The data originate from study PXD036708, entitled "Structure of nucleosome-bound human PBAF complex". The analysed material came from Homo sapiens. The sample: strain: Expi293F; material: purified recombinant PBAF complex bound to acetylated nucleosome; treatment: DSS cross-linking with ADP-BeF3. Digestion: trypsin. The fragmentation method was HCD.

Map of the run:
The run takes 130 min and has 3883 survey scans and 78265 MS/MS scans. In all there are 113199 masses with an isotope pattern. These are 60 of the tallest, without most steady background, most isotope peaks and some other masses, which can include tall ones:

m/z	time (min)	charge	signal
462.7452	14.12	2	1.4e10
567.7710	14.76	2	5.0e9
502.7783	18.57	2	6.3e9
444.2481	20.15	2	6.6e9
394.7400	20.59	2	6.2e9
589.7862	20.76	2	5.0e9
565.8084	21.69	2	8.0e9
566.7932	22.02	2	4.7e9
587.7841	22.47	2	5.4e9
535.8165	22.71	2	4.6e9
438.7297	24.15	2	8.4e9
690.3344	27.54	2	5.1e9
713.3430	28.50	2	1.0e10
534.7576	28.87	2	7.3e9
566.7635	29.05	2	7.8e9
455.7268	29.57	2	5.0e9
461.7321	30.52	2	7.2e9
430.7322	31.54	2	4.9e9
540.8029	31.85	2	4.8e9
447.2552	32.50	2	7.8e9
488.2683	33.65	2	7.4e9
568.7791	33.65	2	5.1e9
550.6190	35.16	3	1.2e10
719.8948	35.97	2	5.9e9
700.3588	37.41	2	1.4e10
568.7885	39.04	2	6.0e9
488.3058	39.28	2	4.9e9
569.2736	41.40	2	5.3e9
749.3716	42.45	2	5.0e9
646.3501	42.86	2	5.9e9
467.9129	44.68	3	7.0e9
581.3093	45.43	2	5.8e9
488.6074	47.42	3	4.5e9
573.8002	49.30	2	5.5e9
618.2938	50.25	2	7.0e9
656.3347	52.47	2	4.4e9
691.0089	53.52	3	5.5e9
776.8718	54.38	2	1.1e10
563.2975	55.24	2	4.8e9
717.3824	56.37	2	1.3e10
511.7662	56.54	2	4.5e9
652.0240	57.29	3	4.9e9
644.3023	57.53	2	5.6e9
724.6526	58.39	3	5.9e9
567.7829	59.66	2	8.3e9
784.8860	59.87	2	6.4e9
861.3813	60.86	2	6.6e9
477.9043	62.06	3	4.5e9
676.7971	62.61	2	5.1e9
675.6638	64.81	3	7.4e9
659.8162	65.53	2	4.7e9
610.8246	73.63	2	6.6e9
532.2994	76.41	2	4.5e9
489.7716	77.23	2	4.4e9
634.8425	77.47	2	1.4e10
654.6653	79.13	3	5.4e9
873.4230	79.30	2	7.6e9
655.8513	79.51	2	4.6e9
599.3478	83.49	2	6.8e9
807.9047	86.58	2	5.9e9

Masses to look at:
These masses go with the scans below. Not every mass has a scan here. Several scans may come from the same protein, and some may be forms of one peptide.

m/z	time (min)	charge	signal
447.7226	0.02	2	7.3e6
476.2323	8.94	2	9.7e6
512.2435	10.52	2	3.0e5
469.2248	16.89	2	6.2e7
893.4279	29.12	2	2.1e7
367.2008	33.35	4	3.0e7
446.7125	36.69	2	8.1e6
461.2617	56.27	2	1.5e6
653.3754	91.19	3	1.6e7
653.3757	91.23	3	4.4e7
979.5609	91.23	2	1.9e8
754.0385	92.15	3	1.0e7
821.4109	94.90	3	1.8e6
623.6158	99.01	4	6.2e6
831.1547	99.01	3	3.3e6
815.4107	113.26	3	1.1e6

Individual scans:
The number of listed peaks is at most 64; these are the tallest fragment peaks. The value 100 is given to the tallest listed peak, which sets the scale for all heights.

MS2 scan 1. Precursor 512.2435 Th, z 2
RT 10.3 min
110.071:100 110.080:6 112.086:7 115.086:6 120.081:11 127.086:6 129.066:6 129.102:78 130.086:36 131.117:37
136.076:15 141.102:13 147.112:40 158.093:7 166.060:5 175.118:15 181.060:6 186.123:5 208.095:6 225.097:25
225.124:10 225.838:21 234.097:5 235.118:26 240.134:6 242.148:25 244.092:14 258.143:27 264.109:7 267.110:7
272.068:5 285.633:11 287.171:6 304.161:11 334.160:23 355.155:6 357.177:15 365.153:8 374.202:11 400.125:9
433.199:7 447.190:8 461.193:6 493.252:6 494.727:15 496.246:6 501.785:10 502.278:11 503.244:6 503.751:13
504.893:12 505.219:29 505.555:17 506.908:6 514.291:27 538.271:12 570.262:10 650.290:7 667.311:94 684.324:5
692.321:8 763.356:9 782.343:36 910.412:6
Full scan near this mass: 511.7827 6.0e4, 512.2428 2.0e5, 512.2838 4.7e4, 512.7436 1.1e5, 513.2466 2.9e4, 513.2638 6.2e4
Suggested sequence: LQDPHERE (almost certain, 99%)
Source protein: SWI/SNF-related matrix-associated actin-dependent regulator of chromatin subfamily D member 1 (SMARCD1, Q96GM5)
Fragment annotation:
Imm-H 110.071
Imm-R-17 112.086
b2-17 225.124
b2 242.148
y4^2 285.633
y2 304.161
y5^2 334.160
b3 357.177
y3 433.199
y7-17^2 447.190
precursor-18^2 503.244
y4 570.262
y5-17 650.290
y5 667.311
y6 782.343
y7 910.412

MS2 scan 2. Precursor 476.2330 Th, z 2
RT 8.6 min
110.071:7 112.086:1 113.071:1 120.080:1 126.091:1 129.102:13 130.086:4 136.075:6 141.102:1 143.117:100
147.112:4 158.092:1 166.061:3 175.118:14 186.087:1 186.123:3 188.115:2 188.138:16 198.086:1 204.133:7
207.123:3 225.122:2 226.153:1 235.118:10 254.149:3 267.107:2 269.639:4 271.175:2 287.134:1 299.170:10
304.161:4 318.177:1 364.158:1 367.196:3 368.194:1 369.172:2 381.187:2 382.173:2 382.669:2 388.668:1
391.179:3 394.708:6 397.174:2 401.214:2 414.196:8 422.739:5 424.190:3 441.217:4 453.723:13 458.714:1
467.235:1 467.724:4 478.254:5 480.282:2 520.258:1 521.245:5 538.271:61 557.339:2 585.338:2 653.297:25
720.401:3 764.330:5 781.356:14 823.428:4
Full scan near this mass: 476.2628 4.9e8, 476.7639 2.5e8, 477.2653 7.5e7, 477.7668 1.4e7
Suggested sequence: (cam)-LQDPHER (highly likely, 90%)
Source protein: SWI/SNF-related matrix-associated actin-dependent regulator of chromatin subfamily D member 1 (SMARCD1, Q96GM5)
Fragment annotation:
Imm-H 110.071
Imm-R-17 112.086
a1 143.117
y1-17 158.092
y1 175.118
int PH-28 207.123
int PH 235.118
int HE 267.107
y4^2 269.639
a2 271.175
y2-17 287.134
b2 299.170
y2 304.161
int PHE 364.158
y6-18^2 382.173
y6-17^2 382.669
y6^2 391.179
b3-17 397.174
b3 414.196
y3-17 424.190
y3 441.217
precursor-17^2 467.724
y4-18 520.258
y4-17 521.245
y4 538.271
y5 653.297
y6-17 764.330
y6 781.356

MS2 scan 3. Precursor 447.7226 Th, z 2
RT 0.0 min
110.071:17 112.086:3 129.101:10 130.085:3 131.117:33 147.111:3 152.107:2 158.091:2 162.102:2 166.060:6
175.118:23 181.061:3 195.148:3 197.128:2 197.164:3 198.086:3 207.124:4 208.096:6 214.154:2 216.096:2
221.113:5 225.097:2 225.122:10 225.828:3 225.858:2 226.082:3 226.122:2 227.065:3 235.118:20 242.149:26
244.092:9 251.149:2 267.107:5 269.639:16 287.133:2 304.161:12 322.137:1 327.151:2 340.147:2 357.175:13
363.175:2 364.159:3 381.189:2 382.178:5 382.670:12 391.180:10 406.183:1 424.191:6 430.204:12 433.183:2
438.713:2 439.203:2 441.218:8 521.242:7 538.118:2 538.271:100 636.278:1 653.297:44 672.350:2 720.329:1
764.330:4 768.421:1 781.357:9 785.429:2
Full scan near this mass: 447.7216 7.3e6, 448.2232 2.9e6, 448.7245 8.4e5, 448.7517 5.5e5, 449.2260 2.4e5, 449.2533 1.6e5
Against scan 2, this peptide measures about 57.02 Da lighter. The peaks in common include scan 2's y1, y2, y3, y4, y4^2, y5, y6 and y6^2. Shifted by that mass: that scan's b2 to 242.149, b3 to 357.175.
Suggested sequence: LQDPHER (almost certain, 99%)
Source protein: SWI/SNF-related matrix-associated actin-dependent regulator of chromatin subfamily D member 1 (SMARCD1, Q96GM5)
Fragment annotation:
Imm-H 110.071
Imm-R-17 112.086
y1-17 158.091
y1 175.118
int PH-28 207.124
a2 214.154
int QD-28 216.096
b2-17 225.122
int PH 235.118
b2 242.149
int QD 244.092
int HE 267.107
y4^2 269.639
y2-17 287.133
y2 304.161
y5^2 327.151
b3-17 340.147
b3 357.175
int PHE 364.159
y6-18^2 382.178
y6-17^2 382.670
y6^2 391.180
y3-17 424.191
precursor-18^2 438.713
y3 441.218
y4-17 521.242
y4 538.271
y5 653.297
b6 720.329
y6-17 764.330
y6 781.357

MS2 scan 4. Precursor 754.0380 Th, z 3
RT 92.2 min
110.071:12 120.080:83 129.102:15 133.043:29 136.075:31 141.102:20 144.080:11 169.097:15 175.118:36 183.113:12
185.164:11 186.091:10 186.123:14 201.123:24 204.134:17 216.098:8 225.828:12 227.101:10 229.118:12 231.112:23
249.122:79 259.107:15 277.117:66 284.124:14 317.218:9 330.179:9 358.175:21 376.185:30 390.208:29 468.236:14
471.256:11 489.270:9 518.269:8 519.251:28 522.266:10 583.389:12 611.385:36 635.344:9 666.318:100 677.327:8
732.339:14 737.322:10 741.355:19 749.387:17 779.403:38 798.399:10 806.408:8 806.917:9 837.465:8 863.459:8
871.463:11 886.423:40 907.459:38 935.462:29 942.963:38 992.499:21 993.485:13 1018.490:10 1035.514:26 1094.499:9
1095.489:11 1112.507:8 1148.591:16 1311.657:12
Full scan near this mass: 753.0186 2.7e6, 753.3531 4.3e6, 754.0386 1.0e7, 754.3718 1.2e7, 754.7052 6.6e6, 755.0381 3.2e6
Suggested sequence: EFVIC(cam)DK(cam)YLQQIFESQR (about even, 60%); alternatively EFVIC(cam)D(cam)KYLQQIFESQR (less likely, 15%); alternatively anything else (less likely, 25%)
Source protein: SWI/SNF-related matrix-associated actin-dependent regulator of chromatin subfamily D member 1 (SMARCD1, Q96GM5), if the peptide is right
Fragment annotation for the leading candidate:
Imm-F 120.080
Imm-C(cam) 133.043
Imm-Y 136.075
y1 175.118
int SQ 216.098
a2 249.122
b2-18 259.107
b2 277.117
b3-18 358.175
b3 376.185
y3 390.208
b4-18 471.256
b4 489.270
y4 519.251
y5 666.318
b10^2 677.327
b11^2 741.355
y6 779.403
y12^2 806.408
y12^2+i 806.917
y13^2 886.423
y7 907.459
y14^2 942.963
y15^2 992.499
y8-17 1018.490
y8 1035.514
b8-18 1094.499
b8 1112.507
y9 1148.591
y10 1311.657

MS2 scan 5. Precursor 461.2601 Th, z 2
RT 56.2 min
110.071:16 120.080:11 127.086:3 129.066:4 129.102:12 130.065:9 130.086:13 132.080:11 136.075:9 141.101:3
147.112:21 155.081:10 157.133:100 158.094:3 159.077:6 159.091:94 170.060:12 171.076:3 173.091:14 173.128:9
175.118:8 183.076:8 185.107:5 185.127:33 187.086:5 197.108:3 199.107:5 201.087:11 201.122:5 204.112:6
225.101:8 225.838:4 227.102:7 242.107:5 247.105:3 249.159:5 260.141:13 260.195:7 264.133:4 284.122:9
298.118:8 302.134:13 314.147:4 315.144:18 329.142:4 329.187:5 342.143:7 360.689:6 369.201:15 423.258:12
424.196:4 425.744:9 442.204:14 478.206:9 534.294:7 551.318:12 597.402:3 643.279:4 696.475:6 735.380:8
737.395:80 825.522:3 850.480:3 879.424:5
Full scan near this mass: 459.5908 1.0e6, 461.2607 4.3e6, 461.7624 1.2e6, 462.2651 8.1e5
Suggested sequence: ALWQYIK (almost certain, 99%)
Source protein: SWI/SNF-related matrix-associated actin-dependent regulator of chromatin subfamily D member 1 (SMARCD1, Q96GM5)
Fragment annotation:
y1-18 129.102
y1-17 130.086
Imm-Y 136.075
y1 147.112
a2 157.133
Imm-W 159.091
b2 185.127
y2 260.195
int WQ 315.144
y5-17^2 360.689
y5^2 369.201
y3 423.258
y6^2 425.744
int WQY 478.206
y4-17 534.294
y4 551.318
y5 737.395
y6 850.480

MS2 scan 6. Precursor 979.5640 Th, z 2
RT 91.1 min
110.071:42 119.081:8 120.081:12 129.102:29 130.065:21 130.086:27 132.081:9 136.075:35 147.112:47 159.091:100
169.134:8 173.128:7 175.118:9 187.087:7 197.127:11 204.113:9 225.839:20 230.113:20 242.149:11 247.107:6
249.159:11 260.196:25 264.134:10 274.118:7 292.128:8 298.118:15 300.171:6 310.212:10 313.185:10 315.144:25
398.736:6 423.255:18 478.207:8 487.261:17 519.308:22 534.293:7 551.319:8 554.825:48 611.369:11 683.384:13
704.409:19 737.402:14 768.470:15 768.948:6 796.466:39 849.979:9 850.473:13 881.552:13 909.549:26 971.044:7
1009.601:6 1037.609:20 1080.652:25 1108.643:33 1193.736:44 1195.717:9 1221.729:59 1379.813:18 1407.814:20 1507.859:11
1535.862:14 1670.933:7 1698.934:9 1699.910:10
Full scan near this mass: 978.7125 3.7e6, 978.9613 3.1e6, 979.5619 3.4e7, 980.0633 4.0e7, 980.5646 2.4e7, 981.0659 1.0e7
Relative to scan 5, the neutral mass is about 1036.61 Da heavier. Shared peaks include scan 5's y1, y2, y3, y4, y5 and y6. Shifted by that mass: scan 5's b2 to 1221.729 (b11 here).
Suggested sequence: TQTRPVIIQALWQYIK (almost certain, 99%)
Source protein: SWI/SNF-related matrix-associated actin-dependent regulator of chromatin subfamily D member 1 (SMARCD1, Q96GM5)
Fragment annotation:
y1-18 129.102
y1-17 130.086
Imm-Y 136.075
y1 147.112
Imm-W 159.091
int PV-28 169.134
int PV 197.127
b2 230.113
int IQ 242.149
y2 260.196
int QY-28 264.134
int QY 292.128
int LW 300.171
int PVI 310.212
int IQA 313.185
int WQ 315.144
y3 423.255
int WQY 478.207
b4 487.261
b9^2 519.308
y4-17 534.293
y4 551.319
b10^2 554.825
b11^2 611.369
b6 683.384
b12^2 704.409
y5 737.402
a7 768.470
b7 796.466
b14^2 849.979
y6 850.473
a8 881.552
b8 909.549
precursor-17^2 971.044
b9 1037.609
a10 1080.652
b10 1108.643
a11 1193.736
b11 1221.729
a12 1379.813
b12 1407.814
b13 1535.862
a14 1670.933
b14 1698.934

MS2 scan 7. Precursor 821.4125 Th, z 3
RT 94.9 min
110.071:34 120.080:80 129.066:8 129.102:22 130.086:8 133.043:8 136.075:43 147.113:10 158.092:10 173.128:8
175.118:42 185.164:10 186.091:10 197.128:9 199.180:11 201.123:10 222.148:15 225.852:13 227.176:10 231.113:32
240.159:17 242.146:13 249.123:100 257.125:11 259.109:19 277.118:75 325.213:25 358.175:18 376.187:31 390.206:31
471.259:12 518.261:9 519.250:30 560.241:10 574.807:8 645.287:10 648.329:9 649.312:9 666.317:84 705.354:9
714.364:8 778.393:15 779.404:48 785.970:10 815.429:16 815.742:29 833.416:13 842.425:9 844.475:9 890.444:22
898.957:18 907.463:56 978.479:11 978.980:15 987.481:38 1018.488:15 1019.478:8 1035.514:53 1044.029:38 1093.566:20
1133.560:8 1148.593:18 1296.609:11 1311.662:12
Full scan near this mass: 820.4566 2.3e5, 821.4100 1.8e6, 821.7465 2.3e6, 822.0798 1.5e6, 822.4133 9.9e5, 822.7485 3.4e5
Suggested sequence: EFVIC(cam)DKYLQQIFESQRMK (highly likely, 90%)
Source protein: SWI/SNF-related matrix-associated actin-dependent regulator of chromatin subfamily D member 1 (SMARCD1, Q96GM5)
Fragment annotation:
Imm-F 120.080
y1-18 129.102
y1-17 130.086
Imm-C(cam) 133.043
Imm-Y 136.075
y1 147.113
a2 249.123
int QQ 257.125
b2-18 259.109
b2 277.118
b3-18 358.175
b3 376.187
int IFE 390.206
b4-18 471.259
int QIFE 518.261
b8-18^2 519.250
y9-18^2 574.807
b5 649.312
y6 778.393
precursor-17^3 815.742
y14-17^2 898.957
b14^2 907.463
y15-18^2 978.479
y15-17^2 978.980
y15^2 987.481
y16-17^2 1035.514
y16^2 1044.029
y17^2 1093.566
y9-18 1148.593
b10 1296.609

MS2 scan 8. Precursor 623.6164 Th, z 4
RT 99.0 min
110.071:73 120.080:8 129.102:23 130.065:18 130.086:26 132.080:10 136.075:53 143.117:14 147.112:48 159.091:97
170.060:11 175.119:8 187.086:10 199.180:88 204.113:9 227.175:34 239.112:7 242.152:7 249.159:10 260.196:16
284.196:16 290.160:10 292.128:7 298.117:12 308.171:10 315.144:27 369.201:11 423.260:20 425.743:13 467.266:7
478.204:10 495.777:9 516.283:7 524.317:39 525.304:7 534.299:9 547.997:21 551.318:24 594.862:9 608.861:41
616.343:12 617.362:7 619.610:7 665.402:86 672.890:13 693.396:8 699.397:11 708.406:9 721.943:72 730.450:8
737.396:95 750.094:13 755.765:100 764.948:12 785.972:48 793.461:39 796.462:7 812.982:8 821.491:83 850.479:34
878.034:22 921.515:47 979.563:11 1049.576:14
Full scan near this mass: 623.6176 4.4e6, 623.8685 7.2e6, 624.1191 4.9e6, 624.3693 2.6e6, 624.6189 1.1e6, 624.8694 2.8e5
Compared with scan 6, this peptide measures about 533.32 Da heavier. Recurring here: that scan's y1, y2, y3, y4, y5 and y6. Moved by the same mass, divided by the ion's charge: scan 6's b9^2 to 785.972 (b14^2 here), b10^2 to 821.491 (b15^2 here), b11^2 to 878.034 (b16^2 here).
Suggested sequence: LLGIHTQTRPVIIQALWQYIK (almost certain, 99%)
Source protein: SWI/SNF-related matrix-associated actin-dependent regulator of chromatin subfamily D member 1 (SMARCD1, Q96GM5)
Fragment annotation:
Imm-H 110.071
y1-18 129.102
y1-17 130.086
Imm-Y 136.075
y1 147.112
Imm-W 159.091
a2 199.180
b2 227.175
int HT 239.112
y2 260.196
b3 284.196
int QY 292.128
int GIH 308.171
int WQ 315.144
y5^2 369.201
y3 423.260
y6^2 425.743
int WQY 478.204
b14^3 524.317
b15^3 547.997
y4 551.318
b11^2 608.861
b12^2 665.402
b13^2 721.943
y5 737.396
y19^3 755.765
b14^2 785.972
y20^3 793.461
b15-17^2 812.982
b15^2 821.491
y6 850.479
b16^2 878.034
y7 921.515
y16^2 979.563
y8 1049.576

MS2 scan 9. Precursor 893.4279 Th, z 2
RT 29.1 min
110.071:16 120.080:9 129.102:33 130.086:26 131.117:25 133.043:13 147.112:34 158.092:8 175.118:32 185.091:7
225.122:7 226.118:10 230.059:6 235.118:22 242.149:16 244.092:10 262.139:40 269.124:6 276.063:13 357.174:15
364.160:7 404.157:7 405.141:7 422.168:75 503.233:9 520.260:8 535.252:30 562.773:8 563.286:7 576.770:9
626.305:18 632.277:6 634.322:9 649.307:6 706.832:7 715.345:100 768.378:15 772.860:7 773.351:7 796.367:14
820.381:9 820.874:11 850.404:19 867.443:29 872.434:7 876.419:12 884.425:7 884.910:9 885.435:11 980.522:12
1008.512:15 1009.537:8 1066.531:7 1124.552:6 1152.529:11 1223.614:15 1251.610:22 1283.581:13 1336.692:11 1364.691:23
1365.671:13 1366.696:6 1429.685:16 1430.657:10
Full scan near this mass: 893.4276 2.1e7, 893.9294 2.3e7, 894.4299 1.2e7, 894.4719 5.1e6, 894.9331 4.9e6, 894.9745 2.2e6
Compared with scan 1, this peptide measures about 762.37 Da heavier. Recurring here: that scan's b2 and b3. Moved by the same mass, divided by the ion's charge: that scan's y2 to 1066.531 (y8 here), y5 to 1429.685 (y11 here), y5^2 to 715.345 (y11^2 here).
Suggested sequence: LQDPHEREFVIC(cam)DK (almost certain, 99%)
Source protein: SWI/SNF-related matrix-associated actin-dependent regulator of chromatin subfamily D member 1 (SMARCD1, Q96GM5)
Fragment annotation:
Imm-H 110.071
Imm-F 120.080
y1-18 129.102
y1-17 130.086
Imm-C(cam) 133.043
y1 147.112
b2-17 225.122
int PH 235.118
b2 242.149
int QD 244.092
y2 262.139
int C(cam)D 276.063
b3 357.174
int PHE 364.160
y3-18 404.157
y3-17 405.141
y3 422.168
b8^2 503.233
int PHER 520.260
y4 535.252
b9^2 576.770
b10^2 626.305
y5 634.322
y11-17^2 706.832
y11^2 715.345
y12^2 772.860
int PHEREF 796.367
b13^2 820.381
b7 876.419
precursor-18^2 884.425
precursor-17^2 884.910
y8 1066.531
b9 1152.529
a10 1223.614
b10 1251.610
a11 1336.692
b11 1364.691
y11 1429.685

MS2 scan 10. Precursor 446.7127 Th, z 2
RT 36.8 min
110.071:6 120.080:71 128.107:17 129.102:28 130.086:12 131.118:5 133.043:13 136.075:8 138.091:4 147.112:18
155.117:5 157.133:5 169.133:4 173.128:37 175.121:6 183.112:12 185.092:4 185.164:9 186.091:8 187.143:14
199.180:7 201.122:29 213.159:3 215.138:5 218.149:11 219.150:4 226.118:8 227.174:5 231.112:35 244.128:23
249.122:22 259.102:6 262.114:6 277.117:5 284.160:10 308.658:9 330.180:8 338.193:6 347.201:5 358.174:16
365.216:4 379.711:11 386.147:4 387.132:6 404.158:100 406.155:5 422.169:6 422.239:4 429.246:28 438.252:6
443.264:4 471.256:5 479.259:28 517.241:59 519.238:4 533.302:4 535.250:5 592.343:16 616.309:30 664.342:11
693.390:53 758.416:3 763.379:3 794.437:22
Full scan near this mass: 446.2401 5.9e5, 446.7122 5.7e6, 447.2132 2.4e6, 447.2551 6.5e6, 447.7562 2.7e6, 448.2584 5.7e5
Suggested sequence: unassigned

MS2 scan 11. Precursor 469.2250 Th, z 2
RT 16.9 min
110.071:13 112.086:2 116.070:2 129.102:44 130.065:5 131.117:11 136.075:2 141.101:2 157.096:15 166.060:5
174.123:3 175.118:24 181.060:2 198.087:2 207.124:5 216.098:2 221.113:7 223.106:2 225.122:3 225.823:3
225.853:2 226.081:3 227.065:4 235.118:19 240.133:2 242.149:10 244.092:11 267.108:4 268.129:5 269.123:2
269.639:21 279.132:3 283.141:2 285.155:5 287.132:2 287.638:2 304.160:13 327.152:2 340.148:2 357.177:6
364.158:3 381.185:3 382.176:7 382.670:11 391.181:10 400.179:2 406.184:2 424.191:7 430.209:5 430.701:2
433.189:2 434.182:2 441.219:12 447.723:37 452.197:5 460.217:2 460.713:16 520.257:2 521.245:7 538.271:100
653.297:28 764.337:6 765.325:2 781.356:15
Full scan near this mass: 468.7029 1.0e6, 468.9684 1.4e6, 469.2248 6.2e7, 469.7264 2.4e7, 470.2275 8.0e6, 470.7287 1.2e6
Against scan 2, the neutral mass is about 14.02 Da lighter. Recurring here: that scan's y1, y2, y3, y4, y4^2, y5, y6 and y6^2. Moved by the same mass: that scan's b2 to 285.155, b3 to 400.179.
Suggested sequence: (carb)-LQDPHER (highly likely, 90%)
Source protein: SWI/SNF-related matrix-associated actin-dependent regulator of chromatin subfamily D member 1 (SMARCD1, Q96GM5)
Fragment annotation:
Imm-H 110.071
Imm-R-17 112.086
a1 129.102
b1 157.096
y1 175.118
int PH-28 207.124
int QD-28 216.098
int PH 235.118
int QD 244.092
int HE 267.108
b2-17 268.129
y4^2 269.639
b2 285.155
y2-17 287.132
y2 304.160
y5^2 327.152
int PHE 364.158
y6-17^2 382.670
y6^2 391.181
b3 400.179
y3-17 424.191
y3 441.219
precursor-18^2 460.217
precursor-17^2 460.713
y4-18 520.257
y4-17 521.245
y4 538.271
y5 653.297
y6 781.356

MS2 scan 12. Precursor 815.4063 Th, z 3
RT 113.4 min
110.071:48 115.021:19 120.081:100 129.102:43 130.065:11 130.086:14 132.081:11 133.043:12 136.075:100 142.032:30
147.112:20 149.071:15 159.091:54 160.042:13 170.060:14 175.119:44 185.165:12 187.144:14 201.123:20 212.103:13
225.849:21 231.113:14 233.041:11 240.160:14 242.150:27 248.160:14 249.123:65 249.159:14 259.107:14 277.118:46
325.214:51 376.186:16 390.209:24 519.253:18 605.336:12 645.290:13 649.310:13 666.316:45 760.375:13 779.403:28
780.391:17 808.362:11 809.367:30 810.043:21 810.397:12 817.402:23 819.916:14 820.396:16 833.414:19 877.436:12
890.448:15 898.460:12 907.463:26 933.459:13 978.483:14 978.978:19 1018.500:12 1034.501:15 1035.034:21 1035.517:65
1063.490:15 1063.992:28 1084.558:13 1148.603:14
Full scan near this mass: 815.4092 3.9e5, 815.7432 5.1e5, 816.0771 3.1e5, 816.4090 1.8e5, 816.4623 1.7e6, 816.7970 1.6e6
Suggested sequence: EFVIC(cam)DKYLQQIFES(-h2o)QRMK (less likely, 25%); alternatively EFVIC(cam)DKYLQQIFE(-h2o)SQRMK (less likely, 15%); alternatively anything else (about even, 60%)
Source protein: SWI/SNF-related matrix-associated actin-dependent regulator of chromatin subfamily D member 1 (SMARCD1, Q96GM5), if the peptide is right
Fragment annotation for the leading candidate:
Imm-F 120.081
y1-18 129.102
y1-17 130.086
Imm-C(cam) 133.043
Imm-Y 136.075
y1 147.112
a2 249.123
b2-18 259.107
b2 277.118
b3 376.186
b5 649.310
y6 760.375
y14^2 898.460
y7 907.463
b15-17^2 933.459
y15^2 978.483
y15^2+i 978.978
y16^2 1035.034
y17^2 1084.558
y9 1148.603

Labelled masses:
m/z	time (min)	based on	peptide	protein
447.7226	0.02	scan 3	LQDPHER	SMARCD1
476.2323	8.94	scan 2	(cam)-LQDPHER	SMARCD1
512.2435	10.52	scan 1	LQDPHERE	SMARCD1
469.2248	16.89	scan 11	(carb)-LQDPHER	SMARCD1
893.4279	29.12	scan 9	LQDPHEREFVIC(cam)DK	SMARCD1
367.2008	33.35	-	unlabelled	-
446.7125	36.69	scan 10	unlabelled	-
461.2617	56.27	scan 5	ALWQYIK	SMARCD1
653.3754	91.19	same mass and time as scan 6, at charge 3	TQTRPVIIQALWQYIK	SMARCD1
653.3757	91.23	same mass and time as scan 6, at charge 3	TQTRPVIIQALWQYIK	SMARCD1
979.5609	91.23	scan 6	TQTRPVIIQALWQYIK	SMARCD1
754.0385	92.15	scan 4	EFVIC(cam)DK(cam)YLQQIFESQR (uncertain)	SMARCD1, if the peptide is right
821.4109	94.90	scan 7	EFVIC(cam)DKYLQQIFESQRMK	SMARCD1
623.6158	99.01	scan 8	LLGIHTQTRPVIIQALWQYIK	SMARCD1
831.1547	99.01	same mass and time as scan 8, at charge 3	LLGIHTQTRPVIIQALWQYIK	SMARCD1
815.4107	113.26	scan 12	EFVIC(cam)DKYLQQIFES(-h2o)QRMK (only a guess)	SMARCD1, if the peptide is right

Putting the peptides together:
- Scans 1, 2, 3, 5, 6, 7, 8, 9 and 11: 7 peptides of SWI/SNF-related matrix-associated actin-dependent regulator of chromatin subfamily D member 1 (SMARCD1, Q96GM5). These scans cover residues 304-324 and 328-353 of its 515 residues. Scans 4 and 12 may belong here too.